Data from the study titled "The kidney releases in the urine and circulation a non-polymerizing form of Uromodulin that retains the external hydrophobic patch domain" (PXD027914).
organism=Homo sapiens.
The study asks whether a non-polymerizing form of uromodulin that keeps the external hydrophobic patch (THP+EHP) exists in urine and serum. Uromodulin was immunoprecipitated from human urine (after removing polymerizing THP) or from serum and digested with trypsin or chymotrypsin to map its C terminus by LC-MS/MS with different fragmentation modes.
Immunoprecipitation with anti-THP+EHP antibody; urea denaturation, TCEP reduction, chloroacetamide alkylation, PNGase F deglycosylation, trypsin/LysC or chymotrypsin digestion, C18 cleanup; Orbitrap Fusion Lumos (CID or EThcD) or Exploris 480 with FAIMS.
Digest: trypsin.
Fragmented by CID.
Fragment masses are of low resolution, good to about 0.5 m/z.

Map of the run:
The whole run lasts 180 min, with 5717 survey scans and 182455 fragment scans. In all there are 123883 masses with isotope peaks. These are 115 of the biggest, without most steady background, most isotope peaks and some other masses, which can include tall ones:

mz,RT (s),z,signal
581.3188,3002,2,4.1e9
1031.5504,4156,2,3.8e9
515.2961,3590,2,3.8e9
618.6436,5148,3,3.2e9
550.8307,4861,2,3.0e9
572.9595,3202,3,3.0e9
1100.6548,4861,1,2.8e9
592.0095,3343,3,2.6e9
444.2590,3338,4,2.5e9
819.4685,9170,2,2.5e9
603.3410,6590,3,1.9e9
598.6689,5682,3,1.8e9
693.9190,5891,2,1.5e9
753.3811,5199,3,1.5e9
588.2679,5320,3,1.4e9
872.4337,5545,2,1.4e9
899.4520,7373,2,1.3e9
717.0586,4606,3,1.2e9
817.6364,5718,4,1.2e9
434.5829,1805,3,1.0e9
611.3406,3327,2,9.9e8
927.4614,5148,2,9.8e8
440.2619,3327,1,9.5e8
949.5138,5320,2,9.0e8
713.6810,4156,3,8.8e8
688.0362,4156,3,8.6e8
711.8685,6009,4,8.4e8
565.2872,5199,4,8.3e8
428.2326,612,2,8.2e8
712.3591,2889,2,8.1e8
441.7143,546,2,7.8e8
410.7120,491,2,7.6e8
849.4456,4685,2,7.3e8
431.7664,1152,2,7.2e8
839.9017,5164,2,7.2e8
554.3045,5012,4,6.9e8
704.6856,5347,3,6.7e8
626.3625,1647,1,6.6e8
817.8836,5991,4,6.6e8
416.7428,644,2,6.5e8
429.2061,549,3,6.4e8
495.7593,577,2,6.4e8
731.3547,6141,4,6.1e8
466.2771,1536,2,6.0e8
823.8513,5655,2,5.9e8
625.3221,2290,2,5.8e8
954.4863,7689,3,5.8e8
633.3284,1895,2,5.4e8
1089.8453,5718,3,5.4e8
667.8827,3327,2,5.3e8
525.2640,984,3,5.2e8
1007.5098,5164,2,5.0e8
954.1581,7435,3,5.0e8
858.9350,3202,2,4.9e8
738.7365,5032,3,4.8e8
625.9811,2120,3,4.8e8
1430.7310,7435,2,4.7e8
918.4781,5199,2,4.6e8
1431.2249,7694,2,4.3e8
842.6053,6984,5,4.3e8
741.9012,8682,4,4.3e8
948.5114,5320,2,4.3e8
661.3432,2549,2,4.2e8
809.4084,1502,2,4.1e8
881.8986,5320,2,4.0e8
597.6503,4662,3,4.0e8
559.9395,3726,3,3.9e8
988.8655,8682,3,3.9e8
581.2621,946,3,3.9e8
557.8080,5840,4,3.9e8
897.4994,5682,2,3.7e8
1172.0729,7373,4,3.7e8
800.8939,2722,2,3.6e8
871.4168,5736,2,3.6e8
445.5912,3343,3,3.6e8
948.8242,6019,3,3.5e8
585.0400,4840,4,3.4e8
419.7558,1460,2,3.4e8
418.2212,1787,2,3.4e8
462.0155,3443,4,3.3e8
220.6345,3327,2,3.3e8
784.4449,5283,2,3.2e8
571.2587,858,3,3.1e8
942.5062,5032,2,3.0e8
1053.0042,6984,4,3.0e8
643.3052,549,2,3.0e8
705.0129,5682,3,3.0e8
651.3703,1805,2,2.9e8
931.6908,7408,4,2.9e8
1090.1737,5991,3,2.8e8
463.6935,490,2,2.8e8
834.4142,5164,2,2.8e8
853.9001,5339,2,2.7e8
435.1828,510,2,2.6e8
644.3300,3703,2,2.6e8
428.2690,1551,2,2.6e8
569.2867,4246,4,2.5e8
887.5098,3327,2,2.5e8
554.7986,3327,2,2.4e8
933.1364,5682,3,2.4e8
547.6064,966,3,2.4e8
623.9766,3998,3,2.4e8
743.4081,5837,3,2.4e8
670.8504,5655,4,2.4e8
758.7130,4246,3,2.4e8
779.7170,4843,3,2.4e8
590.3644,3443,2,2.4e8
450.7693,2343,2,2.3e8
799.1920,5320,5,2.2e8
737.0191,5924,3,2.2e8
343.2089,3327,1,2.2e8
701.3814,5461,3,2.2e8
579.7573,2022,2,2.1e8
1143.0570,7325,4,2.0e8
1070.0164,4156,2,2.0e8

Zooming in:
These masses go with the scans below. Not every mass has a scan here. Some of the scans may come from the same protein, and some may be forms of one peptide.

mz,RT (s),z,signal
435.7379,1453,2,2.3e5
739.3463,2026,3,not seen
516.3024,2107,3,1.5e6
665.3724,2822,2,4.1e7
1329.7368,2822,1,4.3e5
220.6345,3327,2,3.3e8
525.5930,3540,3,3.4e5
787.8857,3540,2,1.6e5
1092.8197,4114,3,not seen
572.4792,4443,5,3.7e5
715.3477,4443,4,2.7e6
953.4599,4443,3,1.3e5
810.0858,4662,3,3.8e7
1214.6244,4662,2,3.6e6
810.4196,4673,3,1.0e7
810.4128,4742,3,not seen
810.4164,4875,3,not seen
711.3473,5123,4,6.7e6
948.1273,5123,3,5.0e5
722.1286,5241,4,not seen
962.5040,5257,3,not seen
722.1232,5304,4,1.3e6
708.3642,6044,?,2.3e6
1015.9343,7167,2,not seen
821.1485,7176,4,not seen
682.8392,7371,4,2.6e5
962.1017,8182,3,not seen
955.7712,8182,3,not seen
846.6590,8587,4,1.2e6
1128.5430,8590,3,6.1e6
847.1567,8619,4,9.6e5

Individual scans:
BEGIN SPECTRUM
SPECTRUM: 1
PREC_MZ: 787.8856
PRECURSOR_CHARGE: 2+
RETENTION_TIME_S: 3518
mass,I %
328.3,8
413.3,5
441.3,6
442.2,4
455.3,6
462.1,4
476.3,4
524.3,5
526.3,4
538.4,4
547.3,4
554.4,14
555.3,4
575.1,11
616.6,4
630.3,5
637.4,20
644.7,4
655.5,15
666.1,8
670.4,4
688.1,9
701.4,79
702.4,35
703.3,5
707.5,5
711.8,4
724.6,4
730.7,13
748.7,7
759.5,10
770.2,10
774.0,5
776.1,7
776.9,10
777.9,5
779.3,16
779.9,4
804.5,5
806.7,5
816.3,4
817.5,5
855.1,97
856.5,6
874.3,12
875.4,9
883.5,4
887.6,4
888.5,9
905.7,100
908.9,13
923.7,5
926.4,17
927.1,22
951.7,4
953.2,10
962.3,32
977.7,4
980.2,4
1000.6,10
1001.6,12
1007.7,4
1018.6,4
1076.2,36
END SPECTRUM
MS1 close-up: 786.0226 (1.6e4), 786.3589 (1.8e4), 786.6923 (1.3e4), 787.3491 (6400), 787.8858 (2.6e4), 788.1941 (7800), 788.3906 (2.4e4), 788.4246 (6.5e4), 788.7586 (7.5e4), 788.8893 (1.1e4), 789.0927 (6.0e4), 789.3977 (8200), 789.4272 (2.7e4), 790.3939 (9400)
Fragment matches: y(4) at 476.3, y(6) +PK at 701.4, y(7) +D at 816.3, y(9) +LA at 1000.6, y(13)^2+ at 730.7, b(4) at 462.1, b(5) +I at 575.1, b(6) +L at 688.1, b(7) +A at 759.5, b(8) +D at 874.3, b(6)-H2O at 670.4, a(5) at 547.3, y(6) 13C at 702.4, b(8) 13C at 875.4
Proposed sequence: N(+0.98)EC(+57.02)GILADPKGPFR (prob. 98%)
Protein: IgGFc-binding protein (FCGBP, Q9Y6R7)

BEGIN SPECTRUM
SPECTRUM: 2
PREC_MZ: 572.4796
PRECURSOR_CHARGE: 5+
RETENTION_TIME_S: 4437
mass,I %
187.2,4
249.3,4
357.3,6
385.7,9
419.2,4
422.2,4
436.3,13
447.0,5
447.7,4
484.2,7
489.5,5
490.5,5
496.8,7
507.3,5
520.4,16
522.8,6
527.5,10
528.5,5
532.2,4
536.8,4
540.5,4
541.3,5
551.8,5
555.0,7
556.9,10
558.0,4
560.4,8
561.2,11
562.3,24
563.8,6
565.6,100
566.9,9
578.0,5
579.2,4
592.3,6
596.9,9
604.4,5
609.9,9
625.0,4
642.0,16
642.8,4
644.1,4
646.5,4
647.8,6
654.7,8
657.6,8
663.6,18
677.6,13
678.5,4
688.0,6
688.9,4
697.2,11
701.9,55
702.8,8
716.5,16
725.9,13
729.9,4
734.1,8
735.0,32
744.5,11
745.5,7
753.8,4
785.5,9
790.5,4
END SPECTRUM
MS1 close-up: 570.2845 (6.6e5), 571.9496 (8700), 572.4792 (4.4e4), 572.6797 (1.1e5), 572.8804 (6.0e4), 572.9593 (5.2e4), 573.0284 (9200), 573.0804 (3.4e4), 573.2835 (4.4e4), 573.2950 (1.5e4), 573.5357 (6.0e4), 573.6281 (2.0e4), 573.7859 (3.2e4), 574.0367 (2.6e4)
Fragment matches: y(6) at 735.0, y(9)^2+ +C(+57.02)GT at 527.5, y(11)^2+ +QT at 642.0, y(12)^2+ +A at 677.6, y(13)^2+ +L at 734.1, y(17)^3+ at 663.6, b(3) +RFD at 419.2, b(6)^2+ +FM(+15.99)G at 385.7, b(7)^2+ +T at 436.3, b(9)^2+ +C(+57.02)V at 565.6, y(5)-NH3 at 562.3, b(12)-H2O^2+ at 744.5, y(18)^3+ or b(11)^2+ at 697.2
Proposed sequence: RFDFM(+15.99)GTC(+57.02)VYVLAQTC(+57.02)GTRPGLHR (prob. 99%)
Protein: IgGFc-binding protein (FCGBP, Q9Y6R7)

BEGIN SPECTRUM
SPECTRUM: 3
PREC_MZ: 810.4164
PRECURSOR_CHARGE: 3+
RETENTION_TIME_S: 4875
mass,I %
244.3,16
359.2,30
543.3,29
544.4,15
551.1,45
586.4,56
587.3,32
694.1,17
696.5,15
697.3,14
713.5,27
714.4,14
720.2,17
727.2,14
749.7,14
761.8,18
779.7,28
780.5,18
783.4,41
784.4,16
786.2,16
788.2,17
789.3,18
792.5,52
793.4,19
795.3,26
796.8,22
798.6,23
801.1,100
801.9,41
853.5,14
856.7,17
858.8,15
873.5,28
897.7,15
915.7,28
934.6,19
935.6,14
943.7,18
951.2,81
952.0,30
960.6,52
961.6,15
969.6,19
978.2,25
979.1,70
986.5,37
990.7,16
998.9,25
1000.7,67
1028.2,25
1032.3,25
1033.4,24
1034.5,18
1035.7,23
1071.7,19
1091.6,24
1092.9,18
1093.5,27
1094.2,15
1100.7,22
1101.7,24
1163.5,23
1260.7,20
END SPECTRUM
Fragment matches: y(2) +PK at 244.3, y(3) +D at 359.2, y(5) +LA at 543.3, y(7) +GI at 713.5, y(8) +C(+57.02) at 873.5, y(16)^2+ at 915.7, y(17)^2+ +A at 951.2, y(18)^2+ +V at 1000.7, y(20)^2+ +SL at 1100.7, b(15)^2+ at 858.8, b(17)^2+ +GI at 943.7, b(19)^2+ +LA at 1035.7, b(20)^2+ +D at 1093.5, y(7)-NH3 at 696.5, b(17)-H2O^2+ at 934.6, y(7) 13C at 714.4
Proposed sequence: LDSLVAQQLQSKN(+0.98)EC(+57.02)GILADPK isolated at M+1 (prob. 25%); LDSLVAQQ(+0.98)LQSKN(+0.98)EC(+57.02)GILADPK (prob. 15%); LDSLVAQ(+0.98)QLQSKNEC(+57.02)GILADPK isolated at M+1 (prob. 15%); LDSLVAQ(+0.98)QLQSKN(+0.98)EC(+57.02)GILADPK (prob. 10%)
Protein: IgGFc-binding protein (FCGBP, Q9Y6R7), if the peptide is right

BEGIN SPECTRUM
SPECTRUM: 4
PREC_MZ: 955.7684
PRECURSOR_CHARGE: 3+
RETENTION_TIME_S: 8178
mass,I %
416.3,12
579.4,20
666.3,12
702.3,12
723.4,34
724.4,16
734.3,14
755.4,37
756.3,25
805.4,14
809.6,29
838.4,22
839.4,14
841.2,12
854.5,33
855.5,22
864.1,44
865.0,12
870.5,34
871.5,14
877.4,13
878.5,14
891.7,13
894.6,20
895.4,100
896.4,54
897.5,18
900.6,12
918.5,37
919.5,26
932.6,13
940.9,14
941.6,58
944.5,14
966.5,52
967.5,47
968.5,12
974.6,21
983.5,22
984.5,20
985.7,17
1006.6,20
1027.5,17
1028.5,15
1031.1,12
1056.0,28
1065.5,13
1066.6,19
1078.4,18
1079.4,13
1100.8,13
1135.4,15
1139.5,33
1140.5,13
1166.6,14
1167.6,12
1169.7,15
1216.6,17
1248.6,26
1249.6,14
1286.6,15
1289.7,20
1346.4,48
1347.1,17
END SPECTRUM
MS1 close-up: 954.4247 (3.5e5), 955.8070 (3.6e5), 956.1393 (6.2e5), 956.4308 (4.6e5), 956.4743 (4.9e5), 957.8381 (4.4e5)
Fragment matches: y(6) at 702.3, y(8) +PA at 870.5, y(11) +N(-17.03)GD at 1139.5, y(12) +F at 1286.6, y(15)^2+ +C(+57.02)GN at 809.6, y(17)^2+ +GL at 894.6, y(18)^2+ +C(+57.02) at 974.6, y(19)^2+ +L at 1031.1, y(20)^2+ +A at 1066.6, y(22)^2+ +AE at 1166.6, b(7) at 734.3, b(8) +A at 805.4, b(9) +L at 918.5, b(10) +C(+57.02) at 1078.4, b(11) +G at 1135.4, b(12) +L at 1248.6, b(16)^2+ at 864.1, b(18)^2+ +N(-17.03)G at 940.9, b(25)^2+ at 1289.7, b(26)^2+ +L at 1346.4, y(8) 13C at 871.5, b(9) 13C at 919.5, b(10) 13C at 1079.4, y(11) 13C at 1140.5, b(12) 13C at 1249.6
Proposed sequence: VPSSYAEALC(+57.02)GLC(+57.02)GNFN(-17.03)GDPADDLALR (prob. 35%)
Protein: IgGFc-binding protein (FCGBP, Q9Y6R7), if the peptide is right

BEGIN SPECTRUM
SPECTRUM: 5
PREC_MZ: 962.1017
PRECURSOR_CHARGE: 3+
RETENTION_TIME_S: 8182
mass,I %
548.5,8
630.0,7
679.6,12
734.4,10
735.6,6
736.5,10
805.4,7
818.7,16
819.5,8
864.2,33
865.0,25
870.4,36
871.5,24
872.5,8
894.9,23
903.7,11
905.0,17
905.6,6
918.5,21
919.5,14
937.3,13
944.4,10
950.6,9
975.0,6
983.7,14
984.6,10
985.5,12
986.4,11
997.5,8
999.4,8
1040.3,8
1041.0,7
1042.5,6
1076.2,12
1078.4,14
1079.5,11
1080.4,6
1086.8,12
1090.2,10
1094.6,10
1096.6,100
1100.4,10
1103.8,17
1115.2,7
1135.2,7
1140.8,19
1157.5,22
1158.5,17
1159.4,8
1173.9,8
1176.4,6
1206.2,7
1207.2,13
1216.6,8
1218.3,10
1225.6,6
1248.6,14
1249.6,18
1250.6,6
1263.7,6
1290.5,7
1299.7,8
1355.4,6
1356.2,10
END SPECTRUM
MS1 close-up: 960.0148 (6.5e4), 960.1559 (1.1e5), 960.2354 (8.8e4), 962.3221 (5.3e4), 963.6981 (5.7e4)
Fragment matches: y(8) at 870.4, y(9) +D at 985.5, y(10) +G at 1042.5, y(11) +N(+0.98) at 1157.5, y(15)^2+ at 818.7, y(20)^2+ at 1076.2, b(7) at 734.4, b(8) +A at 805.4, b(9) +L at 918.5, b(10) +C(+57.02) at 1078.4, b(12) +GL at 1248.6, b(16)^2+ at 864.2, b(18)^2+ +N(+0.98)G at 950.6, b(23)^2+ at 1207.2, b(24)^2+ +L at 1263.7, y(18)-H2O^2+ at 975.0, y(21)^2+ or b(22)-H2O^2+ at 1140.8, y(8) 13C at 871.5, b(9) 13C at 919.5, b(10) 13C at 1079.5, y(11) 13C at 1158.5
Proposed sequence: VPSSYAEALC(+57.02)GLC(+57.02)GN(+0.98)FN(+0.98)GDPADDLALR (prob. 80%)
Protein: IgGFc-binding protein (FCGBP, Q9Y6R7), if the peptide is right

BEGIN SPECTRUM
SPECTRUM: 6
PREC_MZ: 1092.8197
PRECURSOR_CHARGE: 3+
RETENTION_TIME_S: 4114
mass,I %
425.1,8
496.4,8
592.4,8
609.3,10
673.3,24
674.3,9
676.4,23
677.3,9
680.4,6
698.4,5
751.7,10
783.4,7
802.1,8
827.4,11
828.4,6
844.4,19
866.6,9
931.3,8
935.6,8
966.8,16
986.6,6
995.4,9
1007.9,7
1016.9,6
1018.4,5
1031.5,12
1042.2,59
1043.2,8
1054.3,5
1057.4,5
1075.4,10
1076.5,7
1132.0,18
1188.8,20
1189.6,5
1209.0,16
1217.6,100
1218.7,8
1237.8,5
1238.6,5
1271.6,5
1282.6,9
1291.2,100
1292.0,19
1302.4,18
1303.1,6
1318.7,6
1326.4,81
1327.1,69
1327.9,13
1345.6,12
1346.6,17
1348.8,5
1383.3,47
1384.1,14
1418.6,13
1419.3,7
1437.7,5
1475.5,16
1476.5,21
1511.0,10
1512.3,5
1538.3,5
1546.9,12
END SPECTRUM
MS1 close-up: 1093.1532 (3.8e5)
Fragment matches: y(6) at 673.3, y(10) at 1031.5, y(13) +PGC(+57.02) at 1345.6, y(14)^2+ +R at 751.7, y(15)^2+ +T at 802.1, y(16)^2+ +E at 866.6, y(17)^2+ +E at 931.3, y(21)^2+ at 1188.8, y(24)^2+ +AFG at 1326.4, y(26)^2+ +AL at 1418.6, y(27)^2+ +N at 1475.5, y(28)^2+ +A at 1511.0, b(9) at 844.4, b(18)^2+ at 966.8, b(5)-NH3 at 425.1, b(7)-NH3 at 609.3, b(8)-NH3 at 680.4, b(9)-NH3 at 827.4, b(13)-NH3 at 1271.6, y(6) 13C at 674.3, b(9)-NH3 13C at 828.4
Proposed sequence: GQAANALAFGNSWQEETRPGC(+57.02)GATEPGDC(+57.02)PK (prob. 90%)
Protein: IgGFc-binding protein (FCGBP, Q9Y6R7)

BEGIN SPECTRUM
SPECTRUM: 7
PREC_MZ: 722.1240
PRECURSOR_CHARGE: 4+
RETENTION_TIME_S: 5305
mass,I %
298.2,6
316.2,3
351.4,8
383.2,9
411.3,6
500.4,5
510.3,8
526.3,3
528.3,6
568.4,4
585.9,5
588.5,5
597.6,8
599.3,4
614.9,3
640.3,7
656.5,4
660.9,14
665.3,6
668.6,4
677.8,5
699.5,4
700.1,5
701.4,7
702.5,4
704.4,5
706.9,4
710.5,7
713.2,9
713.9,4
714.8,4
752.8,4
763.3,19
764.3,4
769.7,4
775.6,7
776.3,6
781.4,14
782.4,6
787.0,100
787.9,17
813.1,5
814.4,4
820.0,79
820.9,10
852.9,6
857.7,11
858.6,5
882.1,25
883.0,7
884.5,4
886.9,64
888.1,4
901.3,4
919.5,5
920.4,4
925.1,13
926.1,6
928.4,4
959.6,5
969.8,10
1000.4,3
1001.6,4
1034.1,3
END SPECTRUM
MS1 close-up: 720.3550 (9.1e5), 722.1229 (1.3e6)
Fragment matches: y(6) at 701.4, y(6)^2+ at 351.4, y(17)^2+ at 959.6, y(20)^3+ +QQL at 763.3, y(21)^3+ +A at 787.0, y(22)^3+ +V at 820.0, y(23)^3+ +L at 857.7, y(25)^3+ +DS at 925.1, b(3) +LDS at 316.2, b(5) +LV at 528.3, b(6) +A at 599.3, b(16)^2+ at 886.9, b(3)-H2O at 298.2, b(5)-H2O at 510.3
Proposed sequence: LDSLVAQQLQSKN(+0.98)EC(+57.02)GILADPKGPFR (prob. 70%); LDSLVAQQLQ(+0.98)SKNEC(+57.02)GILADPKGPFR (prob. 10%); LDSLVAQ(+0.98)QLQSKNEC(+57.02)GILADPKGPFR (prob. 10%); LDSLVAQQ(+0.98)LQSKNEC(+57.02)GILADPKGPFR (prob. 5%)
The fragments leave the site open.
Protein: IgGFc-binding protein (FCGBP, Q9Y6R7)

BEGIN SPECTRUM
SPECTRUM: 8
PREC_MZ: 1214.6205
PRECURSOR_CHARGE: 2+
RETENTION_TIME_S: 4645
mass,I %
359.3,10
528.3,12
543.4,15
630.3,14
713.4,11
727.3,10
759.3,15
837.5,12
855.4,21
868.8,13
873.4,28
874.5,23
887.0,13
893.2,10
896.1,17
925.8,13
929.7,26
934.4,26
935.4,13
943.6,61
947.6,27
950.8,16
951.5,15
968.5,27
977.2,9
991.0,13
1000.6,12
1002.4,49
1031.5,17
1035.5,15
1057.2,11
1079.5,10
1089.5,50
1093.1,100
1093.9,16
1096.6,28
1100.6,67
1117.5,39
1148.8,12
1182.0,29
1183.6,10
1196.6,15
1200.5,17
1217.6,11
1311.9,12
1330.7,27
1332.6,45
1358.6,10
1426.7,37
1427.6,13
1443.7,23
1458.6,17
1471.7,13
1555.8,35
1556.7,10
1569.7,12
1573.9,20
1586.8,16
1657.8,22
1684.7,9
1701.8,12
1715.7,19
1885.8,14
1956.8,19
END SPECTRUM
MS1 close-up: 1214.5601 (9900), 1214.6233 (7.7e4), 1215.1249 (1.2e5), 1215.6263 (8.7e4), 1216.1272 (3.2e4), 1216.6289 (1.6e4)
Fragment matches: y(3) +DPK at 359.3, y(5) +LA at 543.4, y(7) +GI at 713.4, y(8) +C(+57.02) at 873.4, y(9) +E at 1002.4, y(10) +N(+0.98) at 1117.5, y(12) +SK at 1332.6, y(14) +LQ at 1573.9, y(15) +Q at 1701.8, y(18)^2+ +VAQ at 1000.6, y(19)^2+ +L at 1057.2, y(20)^2+ +S at 1100.6, b(5) at 528.3, b(7) +AQ at 727.3, b(8) +Q at 855.4, b(9) +L at 968.5, b(10) +Q at 1096.6, b(11) +S at 1183.6, b(13) +KN(+0.98) at 1426.7, b(14) +E at 1555.8, b(15) +C(+57.02) at 1715.7, b(16)^2+ +G at 887.0, b(17) +I at 1885.8, b(17)^2+ at 943.6, b(19)^2+ +LA at 1035.5, b(20)^2+ +D at 1093.1, y(13)-NH3 at 1443.7, b(8)-H2O at 837.5, b(9)-NH3 at 951.5, b(10)-NH3 at 1079.5, b(13) 13C at 1427.6
Proposed sequence: LDSLVAQQLQSKN(+0.98)EC(+57.02)GILADPK (prob. 99%)
Protein: IgGFc-binding protein (FCGBP, Q9Y6R7)

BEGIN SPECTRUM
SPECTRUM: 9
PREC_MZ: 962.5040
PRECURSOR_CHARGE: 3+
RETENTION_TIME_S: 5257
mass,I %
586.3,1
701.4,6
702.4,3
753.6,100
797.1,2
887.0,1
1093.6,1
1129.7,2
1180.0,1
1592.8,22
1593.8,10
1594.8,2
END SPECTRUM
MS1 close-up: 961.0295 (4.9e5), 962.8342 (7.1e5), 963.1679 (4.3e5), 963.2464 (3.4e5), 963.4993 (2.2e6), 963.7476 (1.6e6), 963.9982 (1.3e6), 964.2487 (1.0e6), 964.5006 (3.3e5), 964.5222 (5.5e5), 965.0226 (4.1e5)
Fragment matches: y(6) at 701.4, y(6) 13C at 702.4
Proposed sequence: LDSLVAQQLQSKN(+0.98)EC(+57.02)GILADPKGPFR (prob. 15%); LDSLVAQ(+0.98)QLQSKNEC(+57.02)GILADPKGPFR (prob. 10%); LDSLVAQQLQ(+0.98)SKNEC(+57.02)GILADPKGPFR (prob. 10%); LDSLVAQQ(+0.98)LQSKNEC(+57.02)GILADPKGPFR (prob. 10%)
The fragments leave the site open.
Protein: IgGFc-binding protein (FCGBP, Q9Y6R7), if the peptide is right

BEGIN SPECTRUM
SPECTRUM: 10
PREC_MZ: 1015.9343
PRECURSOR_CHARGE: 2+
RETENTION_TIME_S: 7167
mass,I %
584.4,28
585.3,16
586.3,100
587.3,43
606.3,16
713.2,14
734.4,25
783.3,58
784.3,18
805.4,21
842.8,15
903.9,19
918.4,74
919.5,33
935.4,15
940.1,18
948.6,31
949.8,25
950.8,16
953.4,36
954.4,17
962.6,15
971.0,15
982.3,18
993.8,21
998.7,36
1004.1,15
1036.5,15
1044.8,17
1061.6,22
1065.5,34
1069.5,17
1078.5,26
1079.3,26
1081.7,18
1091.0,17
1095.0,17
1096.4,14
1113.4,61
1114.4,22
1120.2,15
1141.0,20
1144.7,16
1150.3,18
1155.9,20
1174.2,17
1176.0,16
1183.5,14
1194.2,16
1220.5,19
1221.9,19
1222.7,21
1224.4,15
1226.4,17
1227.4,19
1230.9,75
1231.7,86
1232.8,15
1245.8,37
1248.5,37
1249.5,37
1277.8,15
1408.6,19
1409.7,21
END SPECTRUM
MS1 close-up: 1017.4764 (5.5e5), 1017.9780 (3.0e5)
Fragment matches: y(7) at 783.3, y(9) +GL at 953.4, y(10) +C(+57.02) at 1113.4, y(11) +L at 1226.4, b(7) at 734.4, b(8) +A at 805.4, b(9) +L at 918.4, b(10) +C(+57.02) at 1078.5, b(12) +GL at 1248.5, b(13) +C(+57.02) at 1408.6, y(9)-H2O at 935.4, y(10)-NH3 at 1096.4, y(7) 13C at 784.3, b(9) 13C at 919.5, y(9) 13C at 954.4, y(10) 13C at 1114.4, b(13) 13C at 1409.7
Proposed sequence: VPSSYAEALC(+57.02)GLC(+57.02)GNFNGD (prob. 90%)
Protein: IgGFc-binding protein (FCGBP, Q9Y6R7)

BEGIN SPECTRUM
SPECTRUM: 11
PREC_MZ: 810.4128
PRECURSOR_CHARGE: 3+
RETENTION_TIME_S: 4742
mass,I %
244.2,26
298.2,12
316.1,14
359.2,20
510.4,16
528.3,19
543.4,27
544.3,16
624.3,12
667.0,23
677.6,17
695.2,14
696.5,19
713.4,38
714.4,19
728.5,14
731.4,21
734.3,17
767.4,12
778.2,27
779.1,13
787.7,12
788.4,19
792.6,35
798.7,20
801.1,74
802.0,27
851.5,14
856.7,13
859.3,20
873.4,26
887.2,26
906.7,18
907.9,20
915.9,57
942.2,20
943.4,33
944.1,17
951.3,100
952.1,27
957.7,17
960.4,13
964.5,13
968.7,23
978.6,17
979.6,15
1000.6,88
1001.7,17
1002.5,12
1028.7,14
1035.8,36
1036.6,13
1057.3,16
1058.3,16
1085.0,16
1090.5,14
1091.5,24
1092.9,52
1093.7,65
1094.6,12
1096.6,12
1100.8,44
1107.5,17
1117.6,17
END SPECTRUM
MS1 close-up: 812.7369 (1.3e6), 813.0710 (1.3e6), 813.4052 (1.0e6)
Fragment matches: y(2) +PK at 244.2, y(3) +D at 359.2, y(5) +LA at 543.4, y(7) +GI at 713.4, y(8) +C(+57.02) at 873.4, y(9) +E at 1002.5, y(10) +N(+0.98) at 1117.6, y(12)^2+ +SK at 667.0, y(13)^2+ +Q(+0.98) at 731.4, y(16)^2+ +QQL at 915.9, y(17)^2+ +A at 951.3, y(20)^2+ +SLV at 1100.8, b(3) +LDS at 316.1, b(5) +LV at 528.3, b(15)^2+ at 859.3, b(17)^2+ +GI at 944.1, b(18)^2+ +L at 1000.6, b(19)^2+ +A at 1035.8, b(20)^2+ +D at 1093.7, b(3)-H2O at 298.2
Proposed sequence: LDSLVAQQLQ(+0.98)SKN(+0.98)EC(+57.02)GILADPK (prob. 50%); LDSLVAQ(+0.98)QLQSKN(+0.98)EC(+57.02)GILADPK (prob. 35%); LDSLVAQQ(+0.98)LQSKN(+0.98)EC(+57.02)GILADPK (prob. 5%)
The fragments leave the site open.
Protein: IgGFc-binding protein (FCGBP, Q9Y6R7)

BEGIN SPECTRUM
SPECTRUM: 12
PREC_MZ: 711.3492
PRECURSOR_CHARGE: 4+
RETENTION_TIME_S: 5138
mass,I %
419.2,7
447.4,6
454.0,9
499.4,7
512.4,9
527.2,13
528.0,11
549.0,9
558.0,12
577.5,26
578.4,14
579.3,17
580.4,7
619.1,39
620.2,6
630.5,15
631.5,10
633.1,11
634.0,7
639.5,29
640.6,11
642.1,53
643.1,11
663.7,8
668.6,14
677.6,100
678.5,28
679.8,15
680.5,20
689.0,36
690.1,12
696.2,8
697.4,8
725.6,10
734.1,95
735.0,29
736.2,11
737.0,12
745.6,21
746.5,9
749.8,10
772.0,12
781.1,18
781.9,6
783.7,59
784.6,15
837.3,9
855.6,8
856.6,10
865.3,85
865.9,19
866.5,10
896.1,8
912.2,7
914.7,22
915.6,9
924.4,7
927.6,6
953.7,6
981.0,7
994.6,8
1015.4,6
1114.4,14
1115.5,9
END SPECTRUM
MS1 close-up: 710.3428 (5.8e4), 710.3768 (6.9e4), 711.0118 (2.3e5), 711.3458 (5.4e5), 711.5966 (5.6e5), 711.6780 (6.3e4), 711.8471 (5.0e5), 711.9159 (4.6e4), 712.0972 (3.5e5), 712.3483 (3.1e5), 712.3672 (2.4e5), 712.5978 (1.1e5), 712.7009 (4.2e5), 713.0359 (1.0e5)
Relative to scan 2, the neutral mass is about 15.99 Da lighter. The peaks in common include scan 2's b(3), y(11)^2+, y(12)^2+ and y(13)^2+. Shifted by that mass, divided by the ion's charge: that scan's b(9)^2+ to 558.0.
Fragment matches: y(5) at 579.3, y(8)^2+ +GTR at 447.4, y(11)^2+ +QTC(+57.02) at 642.1, y(12)^2+ +A at 677.6, y(13)^2+ +L at 734.1, y(14)^2+ +V at 783.7, y(15)^2+ +Y at 865.3, y(16)^2+ +V at 914.7, y(17)^2+ +C(+57.02) at 994.6, b(3) +RFD at 419.2, b(5) +FM at 697.4, b(8) +GTC(+57.02) at 1015.4, b(9) +V at 1114.4, b(9)^2+ at 558.0, b(10)^2+ +Y at 639.5, b(11)^2+ +V at 689.0, b(12)^2+ +L at 745.6, b(13)^2+ +A at 781.1, b(7)-H2O at 837.3, b(13)-H2O^2+ at 772.0, y(5) 13C at 580.4, b(9) 13C at 1115.5
Proposed sequence: RFDFMGTC(+57.02)VYVLAQTC(+57.02)GTRPGLHR (prob. 99%)
Protein: IgGFc-binding protein (FCGBP, Q9Y6R7)

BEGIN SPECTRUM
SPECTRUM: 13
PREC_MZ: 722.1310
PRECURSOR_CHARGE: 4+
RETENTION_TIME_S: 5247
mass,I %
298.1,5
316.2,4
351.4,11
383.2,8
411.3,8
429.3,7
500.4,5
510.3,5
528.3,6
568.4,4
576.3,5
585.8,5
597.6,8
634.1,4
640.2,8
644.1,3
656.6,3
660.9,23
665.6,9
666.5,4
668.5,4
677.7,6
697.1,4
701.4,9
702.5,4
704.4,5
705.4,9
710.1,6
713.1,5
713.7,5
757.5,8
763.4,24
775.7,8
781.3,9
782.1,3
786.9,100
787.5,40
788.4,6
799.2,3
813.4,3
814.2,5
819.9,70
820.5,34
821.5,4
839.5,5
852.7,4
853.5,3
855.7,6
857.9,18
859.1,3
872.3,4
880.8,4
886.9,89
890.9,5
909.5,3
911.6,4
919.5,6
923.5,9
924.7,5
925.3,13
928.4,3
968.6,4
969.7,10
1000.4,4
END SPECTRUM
Fragment matches: y(6) at 701.4, y(6)^2+ at 351.4, y(9) +LAD at 1000.4, y(14)^2+ at 787.5, b(3) +LDS at 316.2, b(4) +L at 429.3, b(5) +V at 528.3, b(9) at 968.6, b(15)^2+ at 857.9, b(16)^2+ +G at 886.9, b(3)-H2O at 298.1, b(4)-H2O at 411.3, b(5)-H2O at 510.3, y(6) 13C at 702.5
Proposed sequence: LDSLVAQQLQSKNEC(+57.02)GILADPKGPFR isolated at M+1 (prob. 90%)
Protein: IgGFc-binding protein (FCGBP, Q9Y6R7)

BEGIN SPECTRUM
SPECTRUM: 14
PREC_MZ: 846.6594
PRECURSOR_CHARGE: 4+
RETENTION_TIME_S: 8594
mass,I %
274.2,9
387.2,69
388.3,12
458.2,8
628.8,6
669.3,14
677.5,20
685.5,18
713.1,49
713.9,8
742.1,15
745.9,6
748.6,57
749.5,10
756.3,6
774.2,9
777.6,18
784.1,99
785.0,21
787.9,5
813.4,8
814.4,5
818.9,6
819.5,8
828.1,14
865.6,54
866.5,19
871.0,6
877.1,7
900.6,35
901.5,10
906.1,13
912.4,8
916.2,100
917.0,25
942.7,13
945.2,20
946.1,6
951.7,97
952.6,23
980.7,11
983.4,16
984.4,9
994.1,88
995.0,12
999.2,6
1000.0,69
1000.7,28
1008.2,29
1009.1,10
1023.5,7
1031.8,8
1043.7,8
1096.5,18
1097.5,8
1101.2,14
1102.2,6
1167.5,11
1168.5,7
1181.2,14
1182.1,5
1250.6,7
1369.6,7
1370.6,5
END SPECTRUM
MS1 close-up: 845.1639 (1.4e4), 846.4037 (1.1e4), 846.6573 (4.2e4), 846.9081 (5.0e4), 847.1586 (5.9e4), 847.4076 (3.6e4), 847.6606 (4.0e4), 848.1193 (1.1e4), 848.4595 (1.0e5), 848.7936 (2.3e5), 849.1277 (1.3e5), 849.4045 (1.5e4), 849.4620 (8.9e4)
Fragment matches: y(3) +PWR at 458.2, y(13)^2+ at 713.1, y(14)^2+ +A at 748.6, y(15)^2+ +A at 784.1, y(16)^2+ +Y at 865.6, y(17)^2+ +T at 916.2, y(18)^2+ +A at 951.7, y(19)^2+ +L at 1008.2, y(20)^2+ +A at 1043.7, y(21)^2+ +D at 1101.2, y(22)^2+ +C(+57.02) at 1181.2, y(22)^3+ at 787.9, y(25)^3+ +GPL at 877.1, y(26)^3+ +S at 906.1, y(29)^3+ +PGQ at 1000.0, b(2) +C(+57.02)L at 274.2, b(3) +L at 387.2, b(6) +PGQ at 669.3, b(7) +S at 756.3, b(8) +G at 813.4, b(10) +PL at 1023.5, b(13) +C(+57.02)DA at 1369.6, b(13)^2+ at 685.5, b(14)^2+ +L at 742.1, b(16)^2+ +AT at 828.1, b(18)^2+ +YA at 945.2, b(19)^2+ +A at 980.7, b(21)^2+ +AC(+57.02) at 1096.5, y(19)-H2O^2+ at 999.2, b(16)-H2O^2+ at 818.9, b(17)-H2O^2+ at 900.6, b(25)-H2O^2+ at 1250.6, y(12)^2+ or y(5)-NH3 at 677.5, b(15)^2+ or y(6)-H2O at 777.6, y(18)-H2O^2+ or y(27)-H2O^3+ at 942.7, b(3) 13C at 388.3, b(8) 13C at 814.4, b(13) 13C at 1370.6
Proposed sequence: C(+57.02)LLPGQSGPLC(+57.02)DALATYAAAC(+57.02)QAAGATVHPWR (prob. 99%)
Protein: IgGFc-binding protein (FCGBP, Q9Y6R7)

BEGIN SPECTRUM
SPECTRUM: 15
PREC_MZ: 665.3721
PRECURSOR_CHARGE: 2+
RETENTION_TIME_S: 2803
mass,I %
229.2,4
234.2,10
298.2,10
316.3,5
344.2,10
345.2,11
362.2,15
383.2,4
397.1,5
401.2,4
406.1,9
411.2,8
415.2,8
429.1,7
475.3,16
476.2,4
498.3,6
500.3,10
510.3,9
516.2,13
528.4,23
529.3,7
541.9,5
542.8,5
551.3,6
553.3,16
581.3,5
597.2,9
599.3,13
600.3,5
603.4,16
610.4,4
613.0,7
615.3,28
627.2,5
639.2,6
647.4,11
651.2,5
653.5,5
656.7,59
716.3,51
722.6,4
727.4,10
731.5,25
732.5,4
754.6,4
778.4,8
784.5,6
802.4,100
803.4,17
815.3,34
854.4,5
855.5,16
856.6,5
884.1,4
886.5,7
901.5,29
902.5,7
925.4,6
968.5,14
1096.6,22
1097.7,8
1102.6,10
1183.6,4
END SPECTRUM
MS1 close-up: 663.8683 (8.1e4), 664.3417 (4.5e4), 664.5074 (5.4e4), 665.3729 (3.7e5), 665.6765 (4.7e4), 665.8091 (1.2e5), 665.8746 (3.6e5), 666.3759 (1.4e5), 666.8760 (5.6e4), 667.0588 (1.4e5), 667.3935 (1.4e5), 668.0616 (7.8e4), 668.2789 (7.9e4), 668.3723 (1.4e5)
Compared with scan 8, this peptide measures about 1098.50 Da lighter. Shared peaks include that scan's b(5), b(7), b(8), b(9), b(10) and b(11). Moved by the same mass: scan 8's y(12) to 234.2 (y(2) here), y(14) to 475.3 (y(4) here), y(15) to 603.4 (y(5) here).
Fragment matches: y(2) +SK at 234.2, y(3) +Q at 362.2, y(4) +L at 475.3, y(5) +Q at 603.4, y(6) +Q at 731.5, y(7) +A at 802.4, y(8) +V at 901.5, b(2) +LD at 229.2, b(3) +S at 316.3, b(4) +L at 429.1, b(5) +V at 528.4, b(6) +A at 599.3, b(7) +Q at 727.4, b(8) +Q at 855.5, b(9) +L at 968.5, b(10) +Q at 1096.6, b(11) +S at 1183.6, y(3)-H2O at 344.2, y(3)-NH3 at 345.2, y(7)-H2O at 784.5, b(3)-H2O at 298.2, b(4)-H2O at 411.2, b(5)-H2O at 510.3, b(6)-H2O at 581.3, a(4) at 401.2, a(5) at 500.3, p-H2O^2+ at 656.7, y(4) 13C at 476.2, b(5) 13C at 529.3, b(6) 13C at 600.3, y(6) 13C at 732.5, y(7) 13C at 803.4, b(8) 13C at 856.6, y(8) 13C at 902.5, b(10) 13C at 1097.7
Proposed sequence: LDSLVAQQLQSK (prob. 99%)
Protein: IgGFc-binding protein (FCGBP, Q9Y6R7)

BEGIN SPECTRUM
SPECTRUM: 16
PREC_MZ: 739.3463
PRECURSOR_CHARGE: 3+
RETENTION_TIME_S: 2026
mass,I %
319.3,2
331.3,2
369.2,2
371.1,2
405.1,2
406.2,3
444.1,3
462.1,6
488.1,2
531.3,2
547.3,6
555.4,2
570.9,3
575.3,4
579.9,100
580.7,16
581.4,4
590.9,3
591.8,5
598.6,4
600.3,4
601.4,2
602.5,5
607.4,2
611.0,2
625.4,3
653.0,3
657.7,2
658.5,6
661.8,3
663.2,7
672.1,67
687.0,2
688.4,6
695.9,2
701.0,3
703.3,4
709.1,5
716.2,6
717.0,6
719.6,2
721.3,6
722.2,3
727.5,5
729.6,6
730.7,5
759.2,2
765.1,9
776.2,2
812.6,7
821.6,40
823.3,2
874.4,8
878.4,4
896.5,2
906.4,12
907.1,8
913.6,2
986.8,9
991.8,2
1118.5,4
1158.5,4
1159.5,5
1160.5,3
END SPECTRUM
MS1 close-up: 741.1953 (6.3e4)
Against scan 1, this peptide measures about 641.26 Da heavier. The peaks in common include scan 1's b(4), b(5), b(6), b(7) and b(8).
Fragment matches: y(3) +HSK at 371.1, y(4) +C(+57.02) at 531.3, y(11)^2+ at 672.1, y(13)^2+ +AD at 765.1, y(14)^2+ +L at 821.6, y(16)^2+ +GI at 906.4, y(17)^2+ +C(+57.02) at 986.8, b(3) +N(+0.98)EC(+57.02) at 405.1, b(4) +G at 462.1, b(5) +I at 575.3, b(6) +L at 688.4, b(7) +A at 759.2, b(8) +D at 874.4, y(15)-H2O^3+ at 579.9, b(4)-H2O at 444.1
Proposed sequence: N(+0.98)EC(+57.02)GILADPKGPFREC(+57.02)HSK (prob. 98%)
Protein: IgGFc-binding protein (FCGBP, Q9Y6R7)

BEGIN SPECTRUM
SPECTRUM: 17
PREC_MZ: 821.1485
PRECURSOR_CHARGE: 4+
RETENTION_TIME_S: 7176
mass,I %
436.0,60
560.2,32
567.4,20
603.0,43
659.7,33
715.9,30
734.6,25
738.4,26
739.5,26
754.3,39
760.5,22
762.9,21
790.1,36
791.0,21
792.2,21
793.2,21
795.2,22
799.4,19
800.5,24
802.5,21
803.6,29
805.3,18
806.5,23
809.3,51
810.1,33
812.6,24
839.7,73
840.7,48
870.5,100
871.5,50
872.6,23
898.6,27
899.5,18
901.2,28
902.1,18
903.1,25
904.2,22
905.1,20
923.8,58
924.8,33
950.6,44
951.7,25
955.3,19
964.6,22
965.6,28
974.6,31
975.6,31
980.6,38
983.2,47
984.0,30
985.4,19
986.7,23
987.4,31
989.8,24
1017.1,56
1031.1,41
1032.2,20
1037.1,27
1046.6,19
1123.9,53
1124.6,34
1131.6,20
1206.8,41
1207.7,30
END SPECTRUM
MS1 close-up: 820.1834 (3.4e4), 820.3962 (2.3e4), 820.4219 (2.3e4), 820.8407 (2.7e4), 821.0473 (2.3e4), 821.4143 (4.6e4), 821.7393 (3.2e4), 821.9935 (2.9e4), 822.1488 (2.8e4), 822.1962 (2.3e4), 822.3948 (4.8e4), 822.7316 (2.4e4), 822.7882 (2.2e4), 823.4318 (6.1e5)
Fragment matches: y(8) at 870.5, y(9) +D at 985.4, y(17)^2+ at 903.1, y(18)^2+ +C(+57.02) at 983.2, b(11)^2+ at 567.4, b(12)^2+ +A at 603.0, b(13)^2+ +L at 659.7, b(14)^2+ +C(+57.02) at 739.5, b(23)^2+ at 1206.8, y(8) 13C at 871.5
Proposed sequence: VTAKVPSSYAEALC(+57.02)GLC(+57.02)GNFNGDPADDLALR (prob. 90%)
Protein: IgGFc-binding protein (FCGBP, Q9Y6R7)

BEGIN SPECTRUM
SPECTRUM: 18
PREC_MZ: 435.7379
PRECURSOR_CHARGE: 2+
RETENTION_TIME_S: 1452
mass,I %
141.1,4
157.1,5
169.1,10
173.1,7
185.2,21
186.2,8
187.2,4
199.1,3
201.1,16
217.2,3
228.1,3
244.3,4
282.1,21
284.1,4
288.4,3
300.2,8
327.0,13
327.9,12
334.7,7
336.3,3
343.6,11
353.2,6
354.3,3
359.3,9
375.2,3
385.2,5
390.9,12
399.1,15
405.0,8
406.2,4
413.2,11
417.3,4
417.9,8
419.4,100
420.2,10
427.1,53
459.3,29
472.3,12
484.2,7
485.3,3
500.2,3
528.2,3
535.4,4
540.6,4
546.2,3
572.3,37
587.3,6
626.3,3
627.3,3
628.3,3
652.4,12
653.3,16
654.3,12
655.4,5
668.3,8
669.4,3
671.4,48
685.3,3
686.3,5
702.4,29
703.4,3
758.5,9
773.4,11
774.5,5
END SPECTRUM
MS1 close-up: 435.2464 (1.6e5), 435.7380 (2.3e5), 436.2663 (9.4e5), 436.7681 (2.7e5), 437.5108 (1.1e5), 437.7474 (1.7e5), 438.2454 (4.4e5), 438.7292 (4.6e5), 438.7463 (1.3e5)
Fragment matches: y(3) +ALR at 359.3, y(4) +L at 472.3, y(5) +D at 587.3, y(6) +D at 702.4, y(7) +A at 773.4, b(2) +PA at 169.1, b(3) +D at 284.1, b(4) +D at 399.1, y(1)-H2O at 157.1, y(6)-NH3 at 685.3, a(2) at 141.1, a(5) at 484.2, a(7) at 668.3, p-H2O^2+ at 427.1, y(6) 13C at 703.4, y(7) 13C at 774.5
Proposed sequence: PADDLALR (prob. 99%)
Protein: IgGFc-binding protein (FCGBP, Q9Y6R7)

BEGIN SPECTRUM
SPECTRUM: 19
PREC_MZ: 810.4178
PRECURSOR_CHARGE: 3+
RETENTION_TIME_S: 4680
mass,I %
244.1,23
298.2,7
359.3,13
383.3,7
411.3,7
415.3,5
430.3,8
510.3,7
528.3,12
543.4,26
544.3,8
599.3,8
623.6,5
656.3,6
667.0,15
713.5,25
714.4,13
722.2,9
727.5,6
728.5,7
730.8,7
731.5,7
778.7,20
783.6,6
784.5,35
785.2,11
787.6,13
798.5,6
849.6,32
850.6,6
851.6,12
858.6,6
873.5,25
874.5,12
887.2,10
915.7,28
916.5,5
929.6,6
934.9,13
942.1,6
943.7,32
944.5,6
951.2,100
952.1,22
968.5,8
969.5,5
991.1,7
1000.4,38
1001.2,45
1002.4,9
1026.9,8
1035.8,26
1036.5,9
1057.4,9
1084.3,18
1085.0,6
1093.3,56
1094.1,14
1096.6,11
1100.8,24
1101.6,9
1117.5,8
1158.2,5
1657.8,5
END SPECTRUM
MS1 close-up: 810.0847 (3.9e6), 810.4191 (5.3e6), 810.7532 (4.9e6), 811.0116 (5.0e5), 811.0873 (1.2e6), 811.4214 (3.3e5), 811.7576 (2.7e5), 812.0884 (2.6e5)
Fragment matches: y(2) +PK at 244.1, y(3) +D at 359.3, y(4) +A at 430.3, y(5) +L at 543.4, y(7) +GI at 713.5, y(8) +C(+57.02) at 873.5, y(10) +N(+0.98)E at 1117.5, y(11)^2+ +K at 623.6, y(12)^2+ +S at 667.0, y(13)^2+ +Q at 730.8, y(14)^2+ +L at 787.6, y(15)^2+ +Q at 851.6, y(16)^2+ +Q at 915.7, y(17)^2+ +A at 951.2, y(19)^2+ +LV at 1057.4, y(20)^2+ +S at 1100.8, y(21)^2+ +D at 1158.2, b(5) at 528.3, b(6) +A at 599.3, b(7) +Q at 727.5, b(9) +QL at 968.5, b(10) +Q at 1096.6, b(15)^2+ at 858.6, b(16)^2+ +G at 887.2, b(17)^2+ +I at 943.7, b(19)^2+ +LA at 1035.8, b(20)^2+ +D at 1093.3, y(17)-H2O^2+ at 942.1, b(3)-H2O at 298.2, b(4)-H2O at 411.3, b(5)-H2O at 510.3, b(15)-H2O^2+ at 849.6, b(18)-H2O^2+ at 991.1, b(20)-H2O^2+ at 1084.3, b(14)^2+ or y(14)-H2O^2+ at 778.7, y(18)^2+ or b(18)^2+ at 1000.4, y(5) 13C at 544.3, y(7) 13C at 714.4, y(8) 13C at 874.5, b(9) 13C at 969.5
Proposed sequence: LDSLVAQQLQSKN(+0.98)EC(+57.02)GILADPK isolated at M+1 (prob. 65%); LDSLVAQ(+0.98)QLQSKN(+0.98)EC(+57.02)GILADPK (prob. 10%); LDSLVAQQ(+0.98)LQSKN(+0.98)EC(+57.02)GILADPK (prob. 10%)
Protein: IgGFc-binding protein (FCGBP, Q9Y6R7)

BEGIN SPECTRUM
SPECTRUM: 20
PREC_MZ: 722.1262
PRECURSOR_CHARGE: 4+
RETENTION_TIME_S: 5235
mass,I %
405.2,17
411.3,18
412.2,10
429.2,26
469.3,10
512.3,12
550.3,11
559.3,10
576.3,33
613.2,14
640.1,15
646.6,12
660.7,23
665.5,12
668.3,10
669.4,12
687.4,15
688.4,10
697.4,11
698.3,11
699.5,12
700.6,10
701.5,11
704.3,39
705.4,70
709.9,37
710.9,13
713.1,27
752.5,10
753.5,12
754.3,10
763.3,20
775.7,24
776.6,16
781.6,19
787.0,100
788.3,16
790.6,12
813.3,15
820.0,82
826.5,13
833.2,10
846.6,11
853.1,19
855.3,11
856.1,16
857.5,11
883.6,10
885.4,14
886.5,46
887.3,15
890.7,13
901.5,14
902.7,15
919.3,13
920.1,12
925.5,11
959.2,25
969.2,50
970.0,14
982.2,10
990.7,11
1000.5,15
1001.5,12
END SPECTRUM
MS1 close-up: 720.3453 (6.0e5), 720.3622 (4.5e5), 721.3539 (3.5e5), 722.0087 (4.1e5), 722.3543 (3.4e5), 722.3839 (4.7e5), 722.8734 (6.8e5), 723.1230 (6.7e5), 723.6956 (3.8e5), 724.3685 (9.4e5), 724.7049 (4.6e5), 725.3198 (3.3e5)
Fragment matches: y(6) at 701.5, y(8) +AD at 887.3, y(9) +L at 1000.5, y(17)^2+ at 959.2, b(4) at 429.2, b(16)^2+ at 886.5, b(13)-H2O^2+ at 704.3, b(8) or b(24)^3+ at 855.3, y(9) 13C at 1001.5
Proposed sequence: LDSLVAQQLQSKNEC(+57.02)GILADPKGPFR isolated at M+1 (prob. 20%); LDSLVAQ(+0.98)QLQSKNEC(+57.02)GILADPKGPFR (prob. 10%); LDSLVAQQ(+0.98)LQSKNEC(+57.02)GILADPKGPFR (prob. 10%); LDSLVAQQLQSKN(+0.98)EC(+57.02)GILADPKGPFR (prob. 5%)
Protein: IgGFc-binding protein (FCGBP, Q9Y6R7), if the peptide is right

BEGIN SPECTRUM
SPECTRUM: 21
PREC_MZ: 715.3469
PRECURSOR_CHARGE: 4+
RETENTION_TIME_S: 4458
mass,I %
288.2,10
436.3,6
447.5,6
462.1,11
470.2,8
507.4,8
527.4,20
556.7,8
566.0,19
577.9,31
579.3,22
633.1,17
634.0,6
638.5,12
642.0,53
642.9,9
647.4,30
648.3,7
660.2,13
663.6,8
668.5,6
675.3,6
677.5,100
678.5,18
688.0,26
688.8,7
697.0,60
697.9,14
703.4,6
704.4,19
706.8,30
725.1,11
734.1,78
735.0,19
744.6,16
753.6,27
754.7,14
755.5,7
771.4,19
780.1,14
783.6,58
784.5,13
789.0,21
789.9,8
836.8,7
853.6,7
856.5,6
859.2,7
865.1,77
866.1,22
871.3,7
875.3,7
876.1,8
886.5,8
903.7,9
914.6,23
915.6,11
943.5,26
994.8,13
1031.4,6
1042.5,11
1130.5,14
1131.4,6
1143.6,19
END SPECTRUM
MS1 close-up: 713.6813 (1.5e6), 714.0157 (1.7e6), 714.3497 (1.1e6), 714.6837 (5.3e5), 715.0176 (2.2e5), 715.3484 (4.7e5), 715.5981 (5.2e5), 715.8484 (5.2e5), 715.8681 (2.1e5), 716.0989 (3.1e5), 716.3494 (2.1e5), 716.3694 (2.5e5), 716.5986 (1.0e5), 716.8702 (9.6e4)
Same neutral mass as scan 2, at another charge and at about the same time. The peaks in common include that scan's y(11)^2+, y(12)^2+ and y(13)^2+.
Fragment matches: y(5) at 579.3, y(10)^2+ at 577.9, y(11)^2+ +Q at 642.0, y(12)^2+ +A at 677.5, y(13)^2+ +L at 734.1, y(14)^2+ +V at 783.6, y(15)^2+ +Y at 865.1, y(16)^2+ +V at 914.6, y(17)^2+ +C(+57.02) at 994.8, b(4) at 566.0, b(7) +M(+15.99)GT at 871.3, b(8) +C(+57.02) at 1031.4, b(9) +V at 1130.5, b(10)^2+ +Y at 647.4, b(12)^2+ +VL at 753.6, b(13)^2+ +A at 789.0, b(15)^2+ +QT at 903.7, y(8)-H2O at 875.3, y(18)^3+ or b(11)^2+ at 697.0, b(9) 13C at 1131.4
Proposed sequence: RFDFM(+15.99)GTC(+57.02)VYVLAQTC(+57.02)GTRPGLHR (prob. 99%)
Protein: IgGFc-binding protein (FCGBP, Q9Y6R7)

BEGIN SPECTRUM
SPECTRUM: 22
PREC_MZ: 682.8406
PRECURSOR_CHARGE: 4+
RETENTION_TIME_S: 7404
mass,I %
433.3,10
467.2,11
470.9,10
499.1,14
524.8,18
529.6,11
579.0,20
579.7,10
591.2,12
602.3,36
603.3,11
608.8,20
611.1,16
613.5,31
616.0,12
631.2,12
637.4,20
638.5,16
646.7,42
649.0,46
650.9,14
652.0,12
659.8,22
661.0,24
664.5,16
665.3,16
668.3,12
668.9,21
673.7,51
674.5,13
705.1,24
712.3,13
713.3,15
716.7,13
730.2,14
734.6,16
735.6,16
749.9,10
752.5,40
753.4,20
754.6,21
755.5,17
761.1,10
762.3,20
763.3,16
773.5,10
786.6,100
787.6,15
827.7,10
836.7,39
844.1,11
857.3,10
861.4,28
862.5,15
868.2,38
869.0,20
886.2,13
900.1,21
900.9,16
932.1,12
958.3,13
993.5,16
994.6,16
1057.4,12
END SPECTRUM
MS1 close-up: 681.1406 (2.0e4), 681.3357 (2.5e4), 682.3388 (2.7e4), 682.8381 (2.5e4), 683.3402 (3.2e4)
Fragment matches: y(5) at 579.7, y(11)^2+ at 613.5, y(12)^2+ +A at 649.0, y(16)^2+ at 886.2, b(6) at 754.6, b(9)^2+ +TCV at 529.6, b(10)^2+ +Y at 611.1, b(13)^2+ +VLA at 752.5, y(7) or y(15)^2+ at 836.7
Proposed sequence: RFDFMGTCVYVLAQTCGTRPGLHR (prob. 99%)
Protein: IgGFc-binding protein (FCGBP, Q9Y6R7)

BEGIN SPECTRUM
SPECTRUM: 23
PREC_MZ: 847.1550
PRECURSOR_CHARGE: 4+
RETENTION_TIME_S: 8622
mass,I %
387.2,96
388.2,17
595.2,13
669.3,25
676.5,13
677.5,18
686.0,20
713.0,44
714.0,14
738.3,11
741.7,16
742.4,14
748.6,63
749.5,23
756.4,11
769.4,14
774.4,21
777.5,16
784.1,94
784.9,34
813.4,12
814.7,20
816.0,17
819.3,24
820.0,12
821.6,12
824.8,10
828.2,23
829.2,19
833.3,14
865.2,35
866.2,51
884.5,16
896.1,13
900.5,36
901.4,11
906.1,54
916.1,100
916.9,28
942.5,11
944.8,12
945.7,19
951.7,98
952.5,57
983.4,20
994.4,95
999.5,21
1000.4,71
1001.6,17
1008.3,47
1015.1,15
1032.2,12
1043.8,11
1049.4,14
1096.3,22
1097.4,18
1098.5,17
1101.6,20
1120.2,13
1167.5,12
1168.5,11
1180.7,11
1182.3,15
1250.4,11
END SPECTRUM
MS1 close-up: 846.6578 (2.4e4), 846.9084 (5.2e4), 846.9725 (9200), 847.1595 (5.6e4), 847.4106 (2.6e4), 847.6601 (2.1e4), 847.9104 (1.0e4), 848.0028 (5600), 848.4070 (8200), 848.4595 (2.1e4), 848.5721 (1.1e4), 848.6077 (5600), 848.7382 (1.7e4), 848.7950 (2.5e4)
Fragment matches: y(4) at 595.2, y(9) at 994.4, y(17)^2+ at 916.1, y(18)^2+ +A at 951.7, y(19)^2+ +L at 1008.3, y(21)^2+ +DA at 1101.6, y(26)^3+ at 906.1, y(29)^3+ +PGQ at 1000.4, b(3) +C(+57.02)LL at 387.2, b(6) +PGQ at 669.3, b(7) +S at 756.4, b(8) +G at 813.4, b(16)^2+ at 828.2, b(7)-H2O at 738.3, b(17)-H2O^2+ at 900.5, y(16)^2+ or y(7) at 866.2, b(3) 13C at 388.2
Proposed sequence: C(+57.02)LLPGQSGPLC(+57.02)DALATYAAAC(+57.02)Q(+0.98)AAGATVHPWR isolated at M+1 (prob. 50%); C(+57.02)LLPGQ(+0.98)SGPLC(+57.02)DALATYAAAC(+57.02)QAAGATVHPWR isolated at M+1 (prob. 40%)
Protein: IgGFc-binding protein (FCGBP, Q9Y6R7)

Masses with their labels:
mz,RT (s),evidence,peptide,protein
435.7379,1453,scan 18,PADDLALR,FCGBP
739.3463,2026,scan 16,N(+0.98)EC(+57.02)GILADPKGPFREC(+57.02)HSK,FCGBP
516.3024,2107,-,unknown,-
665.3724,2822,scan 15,LDSLVAQQLQSK,FCGBP
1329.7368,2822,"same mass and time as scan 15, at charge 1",LDSLVAQQLQSK,FCGBP
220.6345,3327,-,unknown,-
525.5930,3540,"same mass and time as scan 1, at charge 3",N(+0.98)EC(+57.02)GILADPKGPFR,FCGBP
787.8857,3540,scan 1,N(+0.98)EC(+57.02)GILADPKGPFR,FCGBP
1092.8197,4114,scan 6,GQAANALAFGNSWQEETRPGC(+57.02)GATEPGDC(+57.02)PK,FCGBP
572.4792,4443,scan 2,RFDFM(+15.99)GTC(+57.02)VYVLAQTC(+57.02)GTRPGLHR,FCGBP
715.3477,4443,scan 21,RFDFM(+15.99)GTC(+57.02)VYVLAQTC(+57.02)GTRPGLHR,FCGBP
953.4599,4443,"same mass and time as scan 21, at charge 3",RFDFM(+15.99)GTC(+57.02)VYVLAQTC(+57.02)GTRPGLHR,FCGBP
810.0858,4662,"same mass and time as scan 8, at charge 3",LDSLVAQQLQSKN(+0.98)EC(+57.02)GILADPK,FCGBP
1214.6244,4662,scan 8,LDSLVAQQLQSKN(+0.98)EC(+57.02)GILADPK,FCGBP
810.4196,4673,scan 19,LDSLVAQQLQSKN(+0.98)EC(+57.02)GILADPK isolated at M+1 (modification uncertain),FCGBP
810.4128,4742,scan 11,LDSLVAQQLQ(+0.98)SKN(+0.98)EC(+57.02)GILADPK (site uncertain),FCGBP
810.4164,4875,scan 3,LDSLVAQQLQSKN(+0.98)EC(+57.02)GILADPK isolated at M+1 (only a guess),"FCGBP, if the peptide is right"
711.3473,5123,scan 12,RFDFMGTC(+57.02)VYVLAQTC(+57.02)GTRPGLHR,FCGBP
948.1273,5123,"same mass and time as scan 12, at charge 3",RFDFMGTC(+57.02)VYVLAQTC(+57.02)GTRPGLHR,FCGBP
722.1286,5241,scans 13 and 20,LDSLVAQQLQSKNEC(+57.02)GILADPKGPFR isolated at M+1,FCGBP
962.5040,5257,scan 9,LDSLVAQQLQSKN(+0.98)EC(+57.02)GILADPKGPFR (only a guess),"FCGBP, if the peptide is right"
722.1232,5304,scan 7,LDSLVAQQLQSKN(+0.98)EC(+57.02)GILADPKGPFR (site uncertain),FCGBP
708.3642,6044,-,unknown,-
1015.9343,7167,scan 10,VPSSYAEALC(+57.02)GLC(+57.02)GNFNGD,FCGBP
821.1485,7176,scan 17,VTAKVPSSYAEALC(+57.02)GLC(+57.02)GNFNGDPADDLALR,FCGBP
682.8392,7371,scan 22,RFDFMGTCVYVLAQTCGTRPGLHR,FCGBP
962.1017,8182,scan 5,VPSSYAEALC(+57.02)GLC(+57.02)GN(+0.98)FN(+0.98)GDPADDLALR (uncertain),"FCGBP, if the peptide is right"
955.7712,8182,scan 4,VPSSYAEALC(+57.02)GLC(+57.02)GNFN(-17.03)GDPADDLALR (only a guess),"FCGBP, if the peptide is right"
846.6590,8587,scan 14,C(+57.02)LLPGQSGPLC(+57.02)DALATYAAAC(+57.02)QAAGATVHPWR,FCGBP
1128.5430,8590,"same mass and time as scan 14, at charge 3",C(+57.02)LLPGQSGPLC(+57.02)DALATYAAAC(+57.02)QAAGATVHPWR,FCGBP
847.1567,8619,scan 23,C(+57.02)LLPGQSGPLC(+57.02)DALATYAAAC(+57.02)Q(+0.98)AAGATVHPWR isolated at M+1 (uncertain),FCGBP

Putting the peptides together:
- Scans 1, 2, 6, 7, 8, 10, 11, 12, 13, 14, 15, 16, 17, 18, 19, 21, 22 and 23: 11 peptides of IgGFc-binding protein (FCGBP, Q9Y6R7). These scans cover residues 987-1017, 1020-1081, 1096-1127 and 1267-1290 of its 5405 residues. Scans 3, 4, 5, 9 and 20 may belong here too.